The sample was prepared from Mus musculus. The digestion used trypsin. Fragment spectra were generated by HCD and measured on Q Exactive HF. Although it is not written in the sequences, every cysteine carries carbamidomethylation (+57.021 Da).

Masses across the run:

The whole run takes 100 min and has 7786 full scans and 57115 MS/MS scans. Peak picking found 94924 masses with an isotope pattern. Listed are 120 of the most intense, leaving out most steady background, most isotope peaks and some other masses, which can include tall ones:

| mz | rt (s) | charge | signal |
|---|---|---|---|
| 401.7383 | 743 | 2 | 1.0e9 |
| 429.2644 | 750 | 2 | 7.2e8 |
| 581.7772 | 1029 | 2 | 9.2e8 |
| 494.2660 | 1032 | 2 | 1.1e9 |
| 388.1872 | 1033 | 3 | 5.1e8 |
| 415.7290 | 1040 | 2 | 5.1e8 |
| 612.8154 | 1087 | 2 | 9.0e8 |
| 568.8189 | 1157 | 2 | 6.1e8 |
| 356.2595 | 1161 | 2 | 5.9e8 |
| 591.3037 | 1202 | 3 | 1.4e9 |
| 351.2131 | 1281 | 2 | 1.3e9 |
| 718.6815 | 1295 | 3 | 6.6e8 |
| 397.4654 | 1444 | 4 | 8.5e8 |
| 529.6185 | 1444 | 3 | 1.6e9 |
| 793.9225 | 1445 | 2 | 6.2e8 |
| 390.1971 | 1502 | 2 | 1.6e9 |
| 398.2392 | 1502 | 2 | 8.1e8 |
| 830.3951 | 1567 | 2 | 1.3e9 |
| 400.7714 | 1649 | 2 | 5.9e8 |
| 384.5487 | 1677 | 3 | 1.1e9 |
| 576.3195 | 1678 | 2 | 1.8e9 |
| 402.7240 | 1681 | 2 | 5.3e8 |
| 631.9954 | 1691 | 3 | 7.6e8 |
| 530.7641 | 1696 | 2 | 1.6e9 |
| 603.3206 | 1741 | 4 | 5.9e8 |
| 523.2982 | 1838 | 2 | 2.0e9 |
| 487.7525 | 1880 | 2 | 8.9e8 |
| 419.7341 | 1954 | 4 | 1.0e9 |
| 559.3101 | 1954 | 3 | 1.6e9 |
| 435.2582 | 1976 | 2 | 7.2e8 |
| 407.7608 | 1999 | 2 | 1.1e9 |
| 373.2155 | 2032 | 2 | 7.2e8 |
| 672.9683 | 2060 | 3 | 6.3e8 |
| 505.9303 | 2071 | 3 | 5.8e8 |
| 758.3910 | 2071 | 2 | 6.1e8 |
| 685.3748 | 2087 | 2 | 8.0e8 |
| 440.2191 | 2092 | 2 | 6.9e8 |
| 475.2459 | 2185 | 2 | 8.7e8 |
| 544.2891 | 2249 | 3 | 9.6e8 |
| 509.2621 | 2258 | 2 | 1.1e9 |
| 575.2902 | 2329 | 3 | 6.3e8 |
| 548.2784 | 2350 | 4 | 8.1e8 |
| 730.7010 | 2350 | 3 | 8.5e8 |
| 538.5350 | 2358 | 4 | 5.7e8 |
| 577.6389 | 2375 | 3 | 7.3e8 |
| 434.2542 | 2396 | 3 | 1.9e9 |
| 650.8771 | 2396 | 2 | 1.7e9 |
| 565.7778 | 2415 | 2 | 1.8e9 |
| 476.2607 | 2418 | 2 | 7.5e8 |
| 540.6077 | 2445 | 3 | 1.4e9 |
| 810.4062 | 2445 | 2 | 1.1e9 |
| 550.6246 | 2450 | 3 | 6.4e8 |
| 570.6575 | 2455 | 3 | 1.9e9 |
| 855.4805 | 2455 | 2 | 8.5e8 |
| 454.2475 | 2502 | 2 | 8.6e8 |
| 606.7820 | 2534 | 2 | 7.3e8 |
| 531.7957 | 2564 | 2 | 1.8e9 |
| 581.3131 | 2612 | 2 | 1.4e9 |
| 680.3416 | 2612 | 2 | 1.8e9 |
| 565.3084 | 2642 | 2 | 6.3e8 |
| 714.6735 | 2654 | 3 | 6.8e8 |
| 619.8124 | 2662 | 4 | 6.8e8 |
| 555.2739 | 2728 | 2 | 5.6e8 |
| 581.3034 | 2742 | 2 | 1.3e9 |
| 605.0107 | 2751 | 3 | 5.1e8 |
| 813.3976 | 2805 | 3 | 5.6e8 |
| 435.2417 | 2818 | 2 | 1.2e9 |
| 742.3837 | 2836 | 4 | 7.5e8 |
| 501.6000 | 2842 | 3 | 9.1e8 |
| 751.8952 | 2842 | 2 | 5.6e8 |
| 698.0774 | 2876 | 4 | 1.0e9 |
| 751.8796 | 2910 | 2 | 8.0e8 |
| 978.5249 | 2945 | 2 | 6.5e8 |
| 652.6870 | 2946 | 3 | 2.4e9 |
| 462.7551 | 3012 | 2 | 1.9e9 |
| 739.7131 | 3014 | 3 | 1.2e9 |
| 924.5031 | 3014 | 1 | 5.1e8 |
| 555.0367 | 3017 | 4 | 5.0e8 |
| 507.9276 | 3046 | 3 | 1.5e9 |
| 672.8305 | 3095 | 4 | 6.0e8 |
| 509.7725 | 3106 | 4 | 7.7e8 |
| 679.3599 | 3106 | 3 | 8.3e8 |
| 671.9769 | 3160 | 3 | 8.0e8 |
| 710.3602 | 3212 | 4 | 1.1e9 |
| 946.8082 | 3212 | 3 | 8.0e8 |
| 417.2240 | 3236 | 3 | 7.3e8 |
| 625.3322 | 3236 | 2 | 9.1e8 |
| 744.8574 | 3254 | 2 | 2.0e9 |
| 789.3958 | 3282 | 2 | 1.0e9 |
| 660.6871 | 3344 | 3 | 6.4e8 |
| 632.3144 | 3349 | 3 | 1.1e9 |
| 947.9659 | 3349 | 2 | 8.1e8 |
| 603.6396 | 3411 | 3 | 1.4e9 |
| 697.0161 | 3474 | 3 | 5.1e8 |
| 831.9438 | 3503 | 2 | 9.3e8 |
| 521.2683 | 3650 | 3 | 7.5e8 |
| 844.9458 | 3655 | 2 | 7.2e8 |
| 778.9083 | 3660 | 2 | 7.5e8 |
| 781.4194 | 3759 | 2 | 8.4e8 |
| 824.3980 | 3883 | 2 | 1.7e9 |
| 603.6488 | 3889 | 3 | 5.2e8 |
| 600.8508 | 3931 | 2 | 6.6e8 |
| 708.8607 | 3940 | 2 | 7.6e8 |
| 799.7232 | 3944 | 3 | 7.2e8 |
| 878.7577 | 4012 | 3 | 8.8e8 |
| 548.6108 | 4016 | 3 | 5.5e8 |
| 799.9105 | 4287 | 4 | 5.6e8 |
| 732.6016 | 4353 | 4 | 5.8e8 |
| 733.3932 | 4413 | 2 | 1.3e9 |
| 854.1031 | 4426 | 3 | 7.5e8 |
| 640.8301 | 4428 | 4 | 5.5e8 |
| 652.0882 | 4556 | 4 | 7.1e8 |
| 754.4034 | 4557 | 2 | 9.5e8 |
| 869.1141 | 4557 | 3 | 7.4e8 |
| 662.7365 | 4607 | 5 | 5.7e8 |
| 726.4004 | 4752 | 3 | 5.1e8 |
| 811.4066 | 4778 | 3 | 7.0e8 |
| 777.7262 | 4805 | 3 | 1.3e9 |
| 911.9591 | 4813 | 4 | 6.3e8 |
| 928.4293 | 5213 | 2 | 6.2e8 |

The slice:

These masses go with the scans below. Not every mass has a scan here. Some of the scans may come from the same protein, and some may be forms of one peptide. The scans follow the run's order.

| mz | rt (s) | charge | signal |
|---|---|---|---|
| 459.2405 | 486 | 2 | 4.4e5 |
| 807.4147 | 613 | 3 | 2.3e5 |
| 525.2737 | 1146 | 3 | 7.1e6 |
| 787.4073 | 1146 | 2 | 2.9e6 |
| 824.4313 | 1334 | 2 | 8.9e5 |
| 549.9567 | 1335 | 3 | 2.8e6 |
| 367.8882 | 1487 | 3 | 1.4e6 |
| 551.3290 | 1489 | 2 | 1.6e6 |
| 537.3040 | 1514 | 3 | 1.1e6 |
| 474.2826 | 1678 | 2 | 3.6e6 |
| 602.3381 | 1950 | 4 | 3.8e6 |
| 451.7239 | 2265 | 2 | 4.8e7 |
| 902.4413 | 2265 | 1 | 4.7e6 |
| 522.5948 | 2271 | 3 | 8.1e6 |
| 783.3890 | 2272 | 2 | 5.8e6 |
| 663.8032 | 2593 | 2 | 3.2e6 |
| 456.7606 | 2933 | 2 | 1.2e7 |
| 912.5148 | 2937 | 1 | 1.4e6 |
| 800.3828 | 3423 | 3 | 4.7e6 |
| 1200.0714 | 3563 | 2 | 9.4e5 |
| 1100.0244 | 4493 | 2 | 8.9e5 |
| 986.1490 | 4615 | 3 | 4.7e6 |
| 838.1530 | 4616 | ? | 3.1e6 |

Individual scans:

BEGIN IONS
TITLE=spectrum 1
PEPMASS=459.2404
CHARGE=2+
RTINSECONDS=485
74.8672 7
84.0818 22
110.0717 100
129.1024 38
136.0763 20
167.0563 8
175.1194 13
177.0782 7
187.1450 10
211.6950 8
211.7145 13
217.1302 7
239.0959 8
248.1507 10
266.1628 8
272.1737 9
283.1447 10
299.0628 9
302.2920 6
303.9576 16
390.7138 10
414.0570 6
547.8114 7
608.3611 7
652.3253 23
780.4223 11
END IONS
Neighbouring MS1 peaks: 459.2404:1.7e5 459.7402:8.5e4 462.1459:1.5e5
Best hit: HKEHPNR, 35%
From: Extracellular matrix organizing protein FRAS1 (Fras1, Q80T14), if the peptide is right
Peaks accounted for: 175.1194 [y1 +R], 652.3253 [y5], 780.4223 [y6 +K], 390.7138 [y6++], 266.1628 [b2 +HK], 248.1507 [b2-H2O], 84.0818 [imm(K-NH3)], 110.0717 [imm(H)]

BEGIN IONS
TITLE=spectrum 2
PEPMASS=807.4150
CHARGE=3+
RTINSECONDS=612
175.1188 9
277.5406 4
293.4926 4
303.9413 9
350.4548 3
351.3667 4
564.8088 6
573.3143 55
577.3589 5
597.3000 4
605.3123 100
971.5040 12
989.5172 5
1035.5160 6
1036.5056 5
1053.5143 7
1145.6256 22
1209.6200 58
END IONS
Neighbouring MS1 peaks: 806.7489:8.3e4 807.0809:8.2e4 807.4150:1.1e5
Best hit: unassigned

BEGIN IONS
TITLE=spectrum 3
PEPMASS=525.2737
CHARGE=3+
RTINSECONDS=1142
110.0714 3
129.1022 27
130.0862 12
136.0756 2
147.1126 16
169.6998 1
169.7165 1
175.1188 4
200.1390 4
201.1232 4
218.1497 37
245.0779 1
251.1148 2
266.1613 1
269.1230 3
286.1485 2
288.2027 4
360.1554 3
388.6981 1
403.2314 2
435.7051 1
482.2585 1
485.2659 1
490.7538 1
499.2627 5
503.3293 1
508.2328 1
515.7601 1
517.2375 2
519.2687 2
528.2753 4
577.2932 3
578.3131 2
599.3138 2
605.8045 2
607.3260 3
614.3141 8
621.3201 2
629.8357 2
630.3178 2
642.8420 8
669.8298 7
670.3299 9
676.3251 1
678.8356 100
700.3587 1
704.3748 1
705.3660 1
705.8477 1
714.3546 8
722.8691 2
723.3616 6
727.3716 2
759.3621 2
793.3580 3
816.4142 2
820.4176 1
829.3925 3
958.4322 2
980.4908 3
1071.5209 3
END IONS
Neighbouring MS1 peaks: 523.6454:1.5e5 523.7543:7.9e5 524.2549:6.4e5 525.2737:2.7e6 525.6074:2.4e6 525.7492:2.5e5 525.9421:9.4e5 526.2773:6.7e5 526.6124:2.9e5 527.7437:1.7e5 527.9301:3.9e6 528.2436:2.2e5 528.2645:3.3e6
Best hit: ERIEAQNRPFDAK, 99%
From: Myosin-2 (Myh2, G3UW82)
Peaks accounted for: 147.1126 [y1 +K], 218.1497 [y2 +A], 577.2932 [y5 +PFD], 482.2585 [y12+++], 286.1485 [b2 +ER], 528.2753 [b4 +IE], 599.3138 [b5 +A], 727.3716 [b6 +Q], 499.2627 [b8++ +NR], 621.3201 [b10++ +PF], 678.8356 [b11++ +D], 714.3546 [b12++ +A], 129.1022 [y1-H2O], 130.0862 [y1-NH3], 200.1390 [y2-H2O], 201.1232 [y2-NH3], 269.1230 [b2-NH3], 980.4908 [b8-NH3], 669.8298 [b11-H2O++], 705.8477 [b12-NH3++], 519.2687 [parent-H2O+++], 360.1554 [int PFD], 670.3299 [b11-H2O++ 13C]

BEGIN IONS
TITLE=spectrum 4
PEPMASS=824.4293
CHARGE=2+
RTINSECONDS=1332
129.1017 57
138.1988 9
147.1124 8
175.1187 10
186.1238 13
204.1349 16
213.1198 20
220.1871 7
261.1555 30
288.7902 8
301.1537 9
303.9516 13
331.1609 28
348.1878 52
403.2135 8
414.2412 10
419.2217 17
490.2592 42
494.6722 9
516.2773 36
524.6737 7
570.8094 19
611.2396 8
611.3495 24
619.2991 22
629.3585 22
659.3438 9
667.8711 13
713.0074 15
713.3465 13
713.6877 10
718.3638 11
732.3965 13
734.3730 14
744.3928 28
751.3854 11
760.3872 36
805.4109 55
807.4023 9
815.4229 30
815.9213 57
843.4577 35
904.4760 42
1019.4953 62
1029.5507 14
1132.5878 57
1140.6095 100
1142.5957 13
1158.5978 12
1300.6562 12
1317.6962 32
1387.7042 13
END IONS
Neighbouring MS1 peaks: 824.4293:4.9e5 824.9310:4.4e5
Best hit: KSDGKIDVSVEAASGGK, 99%
From: Dihydrolipoyl dehydrogenase, mitochondrial (Dld, O08749)
Peaks accounted for: 147.1124 [y1 +K], 204.1349 [y2 +G], 261.1555 [y3 +G], 348.1878 [y4 +S], 419.2217 [y5 +A], 490.2592 [y6 +A], 619.2991 [y7 +E], 718.3638 [y8 +V], 805.4109 [y9 +S], 403.2135 [y9++], 904.4760 [y10 +V], 1019.4953 [y11 +D], 1132.5878 [y12 +I], 1317.6962 [y14 +GK], 659.3438 [y14++], 760.3872 [y16++ +SD], 331.1609 [b3 +KSD], 516.2773 [b5 +GK], 629.3585 [b6 +I], 744.3928 [b7 +D], 843.4577 [b8 +V], 1029.5507 [b10 +SV], 1158.5978 [b11 +E], 1300.6562 [b13 +AA], 1387.7042 [b14 +S], 751.3854 [b16++ +GG], 129.1017 [y1-H2O], 186.1238 [y2-H2O], 611.3495 [b6-H2O], 1140.6095 [b11-H2O], 570.8094 [b11-H2O++], 815.4229 [parent-H2O++], 815.9213 [parent-NH3++]

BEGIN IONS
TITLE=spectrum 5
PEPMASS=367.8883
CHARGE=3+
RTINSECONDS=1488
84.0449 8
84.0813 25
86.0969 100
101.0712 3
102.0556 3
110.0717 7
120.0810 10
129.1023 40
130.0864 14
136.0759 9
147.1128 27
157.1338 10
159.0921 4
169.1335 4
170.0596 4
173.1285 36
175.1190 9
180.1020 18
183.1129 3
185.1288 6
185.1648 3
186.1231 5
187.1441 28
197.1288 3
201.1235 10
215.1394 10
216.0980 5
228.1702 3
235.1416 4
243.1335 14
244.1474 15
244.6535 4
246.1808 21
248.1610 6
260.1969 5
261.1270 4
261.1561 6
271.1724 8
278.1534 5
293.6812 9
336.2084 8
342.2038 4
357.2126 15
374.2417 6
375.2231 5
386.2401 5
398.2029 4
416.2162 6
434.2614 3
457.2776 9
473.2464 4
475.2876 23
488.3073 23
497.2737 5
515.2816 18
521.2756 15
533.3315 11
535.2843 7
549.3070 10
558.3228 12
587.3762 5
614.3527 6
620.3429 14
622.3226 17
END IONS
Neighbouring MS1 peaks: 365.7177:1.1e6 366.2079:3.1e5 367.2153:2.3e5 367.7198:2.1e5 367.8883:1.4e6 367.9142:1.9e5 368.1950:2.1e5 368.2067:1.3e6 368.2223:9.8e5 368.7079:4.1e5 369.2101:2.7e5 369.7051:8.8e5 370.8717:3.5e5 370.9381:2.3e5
Best hit: TGKEVVLEVK, 99%
From: Alpha-1-syntrophin (Snta1, Q61234)
Peaks accounted for: 147.1128 [y1 +K], 246.1808 [y2 +V], 375.2231 [y3 +E], 488.3073 [y4 +L], 587.3762 [y5 +V], 416.2162 [b4], 515.2816 [b5 +V], 614.3527 [b6 +V], 129.1023 [y1-H2O], 130.0864 [y1-NH3], 228.1702 [y2-H2O], 357.2126 [y3-H2O], 398.2029 [b4-H2O], 497.2737 [b5-H2O], 342.2038 [int VLE], 84.0449 [imm(E-H2O)], 84.0813 [imm(K-NH3)], 86.0969 [imm(L/I)], 102.0556 [imm(E)]

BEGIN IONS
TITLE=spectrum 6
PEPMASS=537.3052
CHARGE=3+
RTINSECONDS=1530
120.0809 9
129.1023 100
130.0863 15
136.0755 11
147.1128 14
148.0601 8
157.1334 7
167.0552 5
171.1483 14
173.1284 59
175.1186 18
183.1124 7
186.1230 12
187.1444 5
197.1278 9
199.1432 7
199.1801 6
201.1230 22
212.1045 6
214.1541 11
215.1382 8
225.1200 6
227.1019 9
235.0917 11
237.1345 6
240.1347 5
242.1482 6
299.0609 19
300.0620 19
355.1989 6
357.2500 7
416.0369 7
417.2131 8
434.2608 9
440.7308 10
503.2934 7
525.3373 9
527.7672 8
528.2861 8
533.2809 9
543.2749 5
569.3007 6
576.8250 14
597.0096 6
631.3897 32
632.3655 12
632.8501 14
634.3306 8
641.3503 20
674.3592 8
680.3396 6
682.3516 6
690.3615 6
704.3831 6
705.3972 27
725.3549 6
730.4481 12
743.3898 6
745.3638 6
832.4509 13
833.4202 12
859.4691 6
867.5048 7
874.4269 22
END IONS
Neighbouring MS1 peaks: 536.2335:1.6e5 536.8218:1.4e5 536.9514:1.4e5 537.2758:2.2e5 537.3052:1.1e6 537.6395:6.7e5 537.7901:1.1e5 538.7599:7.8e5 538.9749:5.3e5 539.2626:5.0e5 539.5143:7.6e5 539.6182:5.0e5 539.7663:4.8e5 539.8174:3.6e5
Best hit: SIKELGDHVTNLRK, 99%
From: Ferritin heavy chain (Fth1, P09528)
Peaks accounted for: 147.1128 [y1 +K], 631.3897 [y5], 730.4481 [y6 +V], 867.5048 [y7 +H], 434.2608 [y7++], 576.8250 [y10++ +LGD], 641.3503 [y11++ +E], 705.3972 [y12++ +K], 201.1230 [b2 +SI], 743.3898 [b7], 440.7308 [b8++ +H], 129.1023 [y1-H2O], 130.0863 [y1-NH3], 183.1124 [b2-H2O], 173.1284 [a2]

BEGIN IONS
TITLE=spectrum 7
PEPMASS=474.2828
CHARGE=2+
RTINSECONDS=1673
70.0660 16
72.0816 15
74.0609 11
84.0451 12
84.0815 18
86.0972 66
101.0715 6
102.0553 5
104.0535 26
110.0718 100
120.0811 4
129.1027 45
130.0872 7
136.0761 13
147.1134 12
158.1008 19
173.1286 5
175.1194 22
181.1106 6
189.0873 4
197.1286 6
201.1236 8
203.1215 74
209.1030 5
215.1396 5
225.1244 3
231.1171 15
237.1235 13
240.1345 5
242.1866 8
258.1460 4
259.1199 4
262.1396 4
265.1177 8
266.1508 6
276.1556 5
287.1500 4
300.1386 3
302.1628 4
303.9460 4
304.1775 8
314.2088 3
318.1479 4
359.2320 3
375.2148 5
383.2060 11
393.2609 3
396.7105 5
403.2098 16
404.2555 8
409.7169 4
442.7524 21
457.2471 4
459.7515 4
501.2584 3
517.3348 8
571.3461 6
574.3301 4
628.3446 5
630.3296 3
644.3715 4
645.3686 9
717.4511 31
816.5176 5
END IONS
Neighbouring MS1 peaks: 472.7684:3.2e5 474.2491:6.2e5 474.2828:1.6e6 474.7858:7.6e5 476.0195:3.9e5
Best hit: MVSLLKEK, 99%
From: Myosin-2 (Myh2, G3UW82)
Peaks accounted for: 147.1134 [y1 +K], 276.1556 [y2 +E], 404.2555 [y3 +K], 517.3348 [y4 +L], 717.4511 [y6 +SL], 359.2320 [y6++], 816.5176 [y7 +V], 231.1171 [b2 +MV], 318.1479 [b3 +S], 129.1027 [y1-H2O], 130.0872 [y1-NH3], 258.1460 [y2-H2O], 300.1386 [b3-H2O], 203.1215 [a2], 314.2088 [int SLL], 72.0816 [imm(V)], 84.0451 [imm(E-H2O)], 84.0815 [imm(K-NH3)], 86.0972 [imm(L/I)], 102.0553 [imm(E)], 104.0535 [imm(M)]

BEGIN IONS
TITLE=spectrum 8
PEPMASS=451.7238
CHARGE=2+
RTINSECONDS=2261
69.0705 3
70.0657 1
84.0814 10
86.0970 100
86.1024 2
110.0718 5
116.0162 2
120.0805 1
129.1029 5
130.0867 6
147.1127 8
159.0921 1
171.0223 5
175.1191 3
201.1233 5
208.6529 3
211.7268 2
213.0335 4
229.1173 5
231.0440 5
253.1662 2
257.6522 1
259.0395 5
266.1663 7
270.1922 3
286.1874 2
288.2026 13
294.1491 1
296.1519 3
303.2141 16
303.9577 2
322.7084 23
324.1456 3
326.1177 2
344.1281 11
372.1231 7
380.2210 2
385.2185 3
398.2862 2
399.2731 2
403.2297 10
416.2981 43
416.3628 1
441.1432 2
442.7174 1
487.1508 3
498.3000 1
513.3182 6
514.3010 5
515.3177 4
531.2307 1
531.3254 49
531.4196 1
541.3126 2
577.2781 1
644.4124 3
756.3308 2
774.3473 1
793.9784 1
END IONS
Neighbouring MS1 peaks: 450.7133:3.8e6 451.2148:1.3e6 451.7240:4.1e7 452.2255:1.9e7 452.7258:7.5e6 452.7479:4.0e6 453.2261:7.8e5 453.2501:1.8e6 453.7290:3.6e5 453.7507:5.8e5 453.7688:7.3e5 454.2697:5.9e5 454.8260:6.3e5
Best hit: DLPPWM[Oxidation]K, 90%
From: DNA-dependent protein kinase catalytic subunit (Prkdc, P97313)
Peaks accounted for: 147.1127 [y1 +K], 294.1491 [y2 +M[Oxidation]], 577.2781 [y4 +PW], 229.1173 [b2 +DL], 756.3308 [b6], 129.1029 [y1-H2O], 130.0867 [y1-NH3], 201.1233 [a2], 442.7174 [parent-H2O++], 70.0657 [imm(P)], 84.0814 [imm(K-NH3)], 86.0970 [imm(L/I)], 159.0921 [imm(W)]

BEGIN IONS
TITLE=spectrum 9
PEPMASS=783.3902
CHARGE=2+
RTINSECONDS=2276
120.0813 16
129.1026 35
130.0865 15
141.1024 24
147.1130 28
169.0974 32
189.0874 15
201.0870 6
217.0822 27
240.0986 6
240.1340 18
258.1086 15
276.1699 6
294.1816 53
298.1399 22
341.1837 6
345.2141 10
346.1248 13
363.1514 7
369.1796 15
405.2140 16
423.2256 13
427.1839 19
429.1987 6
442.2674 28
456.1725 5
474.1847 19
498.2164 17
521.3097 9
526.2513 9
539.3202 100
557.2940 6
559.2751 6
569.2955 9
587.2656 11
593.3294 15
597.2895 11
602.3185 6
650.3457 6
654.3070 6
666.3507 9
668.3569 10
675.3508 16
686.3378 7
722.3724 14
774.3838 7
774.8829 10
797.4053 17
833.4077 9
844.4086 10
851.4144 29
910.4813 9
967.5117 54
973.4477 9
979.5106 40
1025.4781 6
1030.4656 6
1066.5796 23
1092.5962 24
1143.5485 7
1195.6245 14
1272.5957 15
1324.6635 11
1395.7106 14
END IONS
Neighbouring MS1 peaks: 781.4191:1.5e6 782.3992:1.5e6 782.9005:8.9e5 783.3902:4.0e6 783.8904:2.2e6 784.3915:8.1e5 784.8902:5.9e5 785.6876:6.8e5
Best hit: SEEQLKEEGIEFK, 99%
From: Dihydrolipoyl dehydrogenase, mitochondrial (Dld, O08749)
Peaks accounted for: 147.1130 [y1 +K], 294.1816 [y2 +F], 423.2256 [y3 +E], 593.3294 [y5 +GI], 722.3724 [y6 +E], 851.4144 [y7 +E], 979.5106 [y8 +K], 1092.5962 [y9 +L], 675.3508 [y11++ +EQ], 217.0822 [b2 +SE], 346.1248 [b3 +E], 474.1847 [b4 +Q], 587.2656 [b5 +L], 844.4086 [b7 +KE], 973.4477 [b8 +E], 1030.4656 [b9 +G], 1143.5485 [b10 +I], 1272.5957 [b11 +E], 129.1026 [y1-H2O], 130.0865 [y1-NH3], 276.1699 [y2-H2O], 405.2140 [y3-H2O], 833.4077 [y7-H2O], 602.3185 [y10-NH3++], 666.3507 [y11-H2O++], 456.1725 [b4-H2O], 189.0874 [a2], 559.2751 [a5], 774.3838 [parent-H2O++], 774.8829 [parent-NH3++], 240.0986 [int EQ-H2O], 258.1086 [int EQ], 429.1987 [int EEGI], 120.0813 [imm(F)]
Further peaks fit a co-eluting peptide: APAEEVGIEEPPPTK [z=2] - 169.0974 [b2], 240.1340 [b3], 345.2141 [y3], 369.1796 [b4], 442.2674 [y4], 498.2164 [b5], 539.3202 [y5], 597.2895 [b6], 654.3070 [b7], 668.3569 [y6], 797.4053 [y7], 967.5117 [y9], 1025.4781 [b10], 1066.5796 [y10], 1195.6245 [y11], 1324.6635 [y12], 1395.7106 [y13]

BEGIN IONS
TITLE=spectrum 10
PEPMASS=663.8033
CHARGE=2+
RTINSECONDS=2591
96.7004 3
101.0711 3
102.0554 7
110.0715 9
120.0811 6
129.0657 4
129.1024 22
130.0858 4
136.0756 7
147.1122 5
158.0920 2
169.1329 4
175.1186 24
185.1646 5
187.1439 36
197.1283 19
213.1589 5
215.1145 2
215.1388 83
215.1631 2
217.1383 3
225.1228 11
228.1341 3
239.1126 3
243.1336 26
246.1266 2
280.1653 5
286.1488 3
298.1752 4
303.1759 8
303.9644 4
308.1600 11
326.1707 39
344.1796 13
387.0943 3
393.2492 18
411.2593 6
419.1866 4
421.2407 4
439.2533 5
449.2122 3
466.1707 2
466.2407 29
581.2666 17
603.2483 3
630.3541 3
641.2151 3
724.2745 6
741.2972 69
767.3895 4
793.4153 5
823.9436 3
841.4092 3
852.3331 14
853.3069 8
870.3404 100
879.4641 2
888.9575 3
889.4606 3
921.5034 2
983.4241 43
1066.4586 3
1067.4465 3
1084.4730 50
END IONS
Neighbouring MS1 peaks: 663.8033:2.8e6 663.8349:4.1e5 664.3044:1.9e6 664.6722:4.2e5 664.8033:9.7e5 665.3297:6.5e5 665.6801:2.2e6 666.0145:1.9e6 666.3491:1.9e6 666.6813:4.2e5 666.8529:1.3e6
Best hit: ELTLECDYQR, 99%
From: Atypical kinase COQ8A, mitochondrial (Coq8a, Q60936)
Peaks accounted for: 175.1186 [y1 +R], 303.1759 [y2 +Q], 466.2407 [y3 +Y], 581.2666 [y4 +D], 741.2972 [y5 +C], 870.3404 [y6 +E], 983.4241 [y7 +L], 1084.4730 [y8 +T], 243.1336 [b2 +EL], 344.1796 [b3 +T], 158.0920 [y1-NH3], 286.1488 [y2-NH3], 449.2122 [y3-NH3], 724.2745 [y5-NH3], 852.3331 [y6-H2O], 853.3069 [y6-NH3], 1066.4586 [y8-H2O], 1067.4465 [y8-NH3], 225.1228 [b2-H2O], 326.1707 [b3-H2O], 439.2533 [b4-H2O], 102.0554 [a1], 215.1388 [a2], 101.0711 [imm(Q)], 136.0756 [imm(Y)]

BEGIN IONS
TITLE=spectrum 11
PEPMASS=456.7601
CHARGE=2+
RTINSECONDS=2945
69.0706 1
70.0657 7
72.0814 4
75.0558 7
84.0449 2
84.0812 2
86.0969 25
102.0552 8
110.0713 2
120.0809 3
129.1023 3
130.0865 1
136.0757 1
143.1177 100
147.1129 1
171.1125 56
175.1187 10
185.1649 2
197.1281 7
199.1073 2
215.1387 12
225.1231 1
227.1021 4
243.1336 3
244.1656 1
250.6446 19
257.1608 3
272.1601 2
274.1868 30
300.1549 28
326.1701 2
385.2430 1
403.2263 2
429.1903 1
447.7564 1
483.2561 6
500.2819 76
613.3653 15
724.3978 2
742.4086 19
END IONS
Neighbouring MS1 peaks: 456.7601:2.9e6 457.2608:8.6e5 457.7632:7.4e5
Best hit: GIEIPEVR, 99%
From: Dihydrolipoyl dehydrogenase, mitochondrial (Dld, O08749)
Peaks accounted for: 175.1187 [y1 +R], 274.1868 [y2 +V], 403.2263 [y3 +E], 500.2819 [y4 +P], 250.6446 [y4++], 613.3653 [y5 +I], 742.4086 [y6 +E], 171.1125 [b2 +GI], 300.1549 [b3 +E], 257.1608 [y2-NH3], 483.2561 [y4-NH3], 724.3978 [y6-H2O], 143.1177 [a2], 272.1601 [a3], 447.7564 [parent-H2O++], 199.1073 [int PE-CO], 215.1387 [int IE-CO], 225.1231 [int IE-H2O], 227.1021 [int PE], 243.1336 [int IE], 326.1701 [int PEV], 70.0657 [imm(P)], 72.0814 [imm(V)], 84.0449 [imm(E-H2O)], 86.0969 [imm(L/I)], 102.0552 [imm(E)]

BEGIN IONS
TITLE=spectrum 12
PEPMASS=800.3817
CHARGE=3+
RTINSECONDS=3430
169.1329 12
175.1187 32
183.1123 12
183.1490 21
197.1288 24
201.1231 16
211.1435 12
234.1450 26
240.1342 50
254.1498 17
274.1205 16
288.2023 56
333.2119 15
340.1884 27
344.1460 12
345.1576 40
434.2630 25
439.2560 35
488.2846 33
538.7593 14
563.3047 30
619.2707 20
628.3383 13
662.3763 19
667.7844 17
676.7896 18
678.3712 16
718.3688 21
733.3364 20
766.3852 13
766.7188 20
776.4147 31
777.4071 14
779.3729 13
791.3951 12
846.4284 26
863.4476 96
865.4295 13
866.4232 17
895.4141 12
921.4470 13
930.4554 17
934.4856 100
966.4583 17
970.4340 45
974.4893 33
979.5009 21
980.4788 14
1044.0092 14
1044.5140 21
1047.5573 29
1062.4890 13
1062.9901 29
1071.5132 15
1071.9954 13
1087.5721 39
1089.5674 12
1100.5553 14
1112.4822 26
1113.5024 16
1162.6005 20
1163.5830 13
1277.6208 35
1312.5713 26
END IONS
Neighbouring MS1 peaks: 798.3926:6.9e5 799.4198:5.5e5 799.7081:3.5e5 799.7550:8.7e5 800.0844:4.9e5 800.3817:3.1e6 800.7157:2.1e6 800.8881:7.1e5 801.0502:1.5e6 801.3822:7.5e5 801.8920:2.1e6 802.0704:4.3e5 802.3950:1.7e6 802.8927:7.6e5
Best hit: EKSEM[Oxidation]KMEIDDLASNVETVSK, 50% / EKSEMKM[Oxidation]EIDDLASNVETVSK, 45%
From: Myosin-2 (Myh2, G3UW82)
Peaks accounted for under the best match: 234.1450 [y2 +SK], 333.2119 [y3 +V], 434.2630 [y4 +T], 563.3047 [y5 +E], 662.3763 [y6 +V], 776.4147 [y7 +N], 863.4476 [y8 +S], 934.4856 [y9 +A], 1047.5573 [y10 +L], 1162.6005 [y11 +D], 1277.6208 [y12 +D], 1071.5132 [y19++], 619.2707 [b10++], 676.7896 [b11++ +D], 733.3364 [b12++ +L], 846.4284 [y8-NH3], 1062.4890 [y19-H2O++], 1062.9901 [y19-NH3++], 240.1342 [b2-H2O], 667.7844 [b11-H2O++], 183.1123 [int TV-H2O], 201.1231 [int TV], 344.1460 [int IDD]

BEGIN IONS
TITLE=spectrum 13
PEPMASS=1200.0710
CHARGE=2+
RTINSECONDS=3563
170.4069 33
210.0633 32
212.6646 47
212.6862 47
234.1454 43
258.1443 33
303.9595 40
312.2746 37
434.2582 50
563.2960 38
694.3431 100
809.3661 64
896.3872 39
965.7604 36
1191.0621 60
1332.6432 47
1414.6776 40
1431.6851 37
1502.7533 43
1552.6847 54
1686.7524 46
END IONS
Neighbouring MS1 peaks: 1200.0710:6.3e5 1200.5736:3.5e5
Best hit: EKSEMKM[Oxidation]EIDDLASNVETVSK, 35% / EKSEM[Oxidation]KMEIDDLASNVETVSK, 25%
From: Myosin-2 (Myh2, G3UW82), if the peptide is right
Peaks accounted for under the best match: 234.1454 [y2 +SK], 434.2582 [y4 +TV], 563.2960 [y5 +E], 258.1443 [b2 +EK], 1191.0621 [parent-H2O++]

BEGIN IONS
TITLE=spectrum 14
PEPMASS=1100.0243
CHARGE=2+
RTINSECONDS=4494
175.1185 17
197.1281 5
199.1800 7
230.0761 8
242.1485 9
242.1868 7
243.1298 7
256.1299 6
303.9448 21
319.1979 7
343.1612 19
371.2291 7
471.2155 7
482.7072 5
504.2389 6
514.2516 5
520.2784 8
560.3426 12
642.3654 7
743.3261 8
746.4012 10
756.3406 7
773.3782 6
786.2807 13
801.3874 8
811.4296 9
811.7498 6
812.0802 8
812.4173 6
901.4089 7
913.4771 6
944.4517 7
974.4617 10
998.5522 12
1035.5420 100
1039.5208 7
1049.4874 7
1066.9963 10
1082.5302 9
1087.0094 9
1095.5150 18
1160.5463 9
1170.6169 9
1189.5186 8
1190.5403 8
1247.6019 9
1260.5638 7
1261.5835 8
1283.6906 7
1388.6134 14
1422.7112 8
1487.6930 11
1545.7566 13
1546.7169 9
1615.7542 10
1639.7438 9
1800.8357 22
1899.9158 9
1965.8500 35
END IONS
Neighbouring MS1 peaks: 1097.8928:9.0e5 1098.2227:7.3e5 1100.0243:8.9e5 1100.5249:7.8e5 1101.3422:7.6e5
Best hit: NDLQLQVQAEAEGLADAEER, 99%
From: Myosin-2 (Myh2, G3UW82)
Peaks accounted for: 175.1185 [y1 +R], 504.2389 [y4 +AEE], 1189.5186 [y11], 1260.5638 [y12 +A], 1388.6134 [y13 +Q], 1487.6930 [y14 +V], 1615.7542 [y15 +Q], 230.0761 [b2 +ND], 343.1612 [b3 +L], 471.2155 [b4 +Q], 811.4296 [b7 +LQV]

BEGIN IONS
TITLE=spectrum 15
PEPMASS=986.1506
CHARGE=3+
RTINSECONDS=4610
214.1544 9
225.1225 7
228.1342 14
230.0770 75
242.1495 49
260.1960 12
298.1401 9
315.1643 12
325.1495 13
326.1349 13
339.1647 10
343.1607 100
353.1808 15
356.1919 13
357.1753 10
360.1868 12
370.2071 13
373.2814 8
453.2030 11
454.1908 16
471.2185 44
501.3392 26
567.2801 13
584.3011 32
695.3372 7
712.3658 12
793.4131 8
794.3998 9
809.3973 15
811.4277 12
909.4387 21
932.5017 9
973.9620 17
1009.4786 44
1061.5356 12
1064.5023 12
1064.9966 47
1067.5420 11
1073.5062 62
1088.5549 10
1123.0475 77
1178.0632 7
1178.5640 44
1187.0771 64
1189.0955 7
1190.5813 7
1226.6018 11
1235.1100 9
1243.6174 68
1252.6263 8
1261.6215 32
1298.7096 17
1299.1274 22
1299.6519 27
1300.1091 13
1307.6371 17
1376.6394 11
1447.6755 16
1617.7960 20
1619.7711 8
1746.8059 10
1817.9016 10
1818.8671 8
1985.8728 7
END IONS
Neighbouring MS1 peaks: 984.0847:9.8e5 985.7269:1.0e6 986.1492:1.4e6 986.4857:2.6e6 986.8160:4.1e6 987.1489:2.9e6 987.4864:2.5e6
Compared with scan 14, the neutral mass is about 757.40 Da heavier. The peaks in common include that scan's b2, b3, b4 and b7. Shifted by that mass: that scan's y1 to 932.5017 (y7 here), y4 to 1261.6215 (y10 here).
Best hit: NDLQLQVQAEAEGLADAEERCDQLIK, 99%
From: Myosin-2 (Myh2, G3UW82)
Peaks accounted for: 260.1960 [y2 +IK], 373.2814 [y3 +L], 501.3392 [y4 +Q], 932.5017 [y7 +RCD], 1061.5356 [y8 +E], 1190.5813 [y9 +E], 1261.6215 [y10 +A], 1376.6394 [y11 +D], 1447.6755 [y12 +A], 1617.7960 [y14 +GL], 809.3973 [y14++], 1746.8059 [y15 +E], 1817.9016 [y16 +A], 909.4387 [y16++], 973.9620 [y17++ +E], 1009.4786 [y18++ +A], 1073.5062 [y19++ +Q], 1123.0475 [y20++ +V], 1187.0771 [y21++ +Q], 1243.6174 [y22++ +L], 1307.6371 [y23++ +Q], 230.0770 [b2 +ND], 343.1607 [b3 +L], 471.2185 [b4 +Q], 584.3011 [b5 +L], 712.3658 [b6 +Q], 811.4277 [b7 +V], 1064.5023 [y19-H2O++], 1064.9966 [y19-NH3++], 1178.0632 [y21-H2O++], 1178.5640 [y21-NH3++], 1235.1100 [y22-NH3++], 1299.1274 [y23-NH3++], 325.1495 [b3-H2O], 326.1349 [b3-NH3], 453.2030 [b4-H2O], 454.1908 [b4-NH3], 567.2801 [b5-NH3], 695.3372 [b6-NH3], 793.4131 [b7-H2O], 794.3998 [b7-NH3], 315.1643 [a3], 214.1544 [int LQ-CO], 228.1342 [int QV], 242.1495 [int LQ], 356.1919 [int QVQ], 357.1753 [int DLQ], 370.2071 [int QLQ]

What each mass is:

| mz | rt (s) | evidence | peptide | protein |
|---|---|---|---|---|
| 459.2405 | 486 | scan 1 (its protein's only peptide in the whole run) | HKEHPNR (only a guess) | Fras1, if the peptide is right (rests on one peptide) |
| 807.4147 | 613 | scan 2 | no label | - |
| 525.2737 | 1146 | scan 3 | ERIEAQNRPFDAK | Myh2 |
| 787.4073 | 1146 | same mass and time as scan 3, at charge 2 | ERIEAQNRPFDAK | Myh2 |
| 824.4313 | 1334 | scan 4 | KSDGKIDVSVEAASGGK | Dld |
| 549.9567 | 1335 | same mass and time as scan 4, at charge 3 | KSDGKIDVSVEAASGGK | Dld |
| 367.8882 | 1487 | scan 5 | TGKEVVLEVK | Snta1 |
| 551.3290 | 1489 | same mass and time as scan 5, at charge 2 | TGKEVVLEVK | Snta1 |
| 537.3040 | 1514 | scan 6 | SIKELGDHVTNLRK | Fth1 |
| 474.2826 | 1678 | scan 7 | MVSLLKEK | Myh2 |
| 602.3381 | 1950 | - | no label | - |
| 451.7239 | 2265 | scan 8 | DLPPWM[Oxidation]K | Prkdc |
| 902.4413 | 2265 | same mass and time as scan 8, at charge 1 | DLPPWM[Oxidation]K | Prkdc |
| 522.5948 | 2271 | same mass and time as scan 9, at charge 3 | SEEQLKEEGIEFK | Dld |
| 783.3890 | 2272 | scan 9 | SEEQLKEEGIEFK | Dld |
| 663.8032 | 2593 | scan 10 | ELTLECDYQR | Coq8a |
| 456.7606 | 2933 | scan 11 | GIEIPEVR | Dld |
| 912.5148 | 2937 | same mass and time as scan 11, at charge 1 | GIEIPEVR | Dld |
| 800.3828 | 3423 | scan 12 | EKSEM[Oxidation]KMEIDDLASNVETVSK (site uncertain) | Myh2 |
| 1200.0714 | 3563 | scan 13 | EKSEMKM[Oxidation]EIDDLASNVETVSK (only a guess) | Myh2, if the peptide is right |
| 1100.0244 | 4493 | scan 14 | NDLQLQVQAEAEGLADAEER | Myh2 |
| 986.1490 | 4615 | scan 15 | NDLQLQVQAEAEGLADAEERCDQLIK | Myh2 |
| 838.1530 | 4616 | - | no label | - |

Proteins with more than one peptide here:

- Scans 3, 7, 12, 14 and 15: 5 peptides of Myosin-2 (Myh2, G3UW82). These scans cover residues 23-35, 884-917 and 1227-1247 of its 1942 residues. Scan 13 may belong here too.
- Scans 4, 9 and 11: 3 peptides of Dihydrolipoyl dehydrogenase, mitochondrial (Dld, O08749). These scans cover residues 110-117, 284-300 and 405-417 of its 509 residues.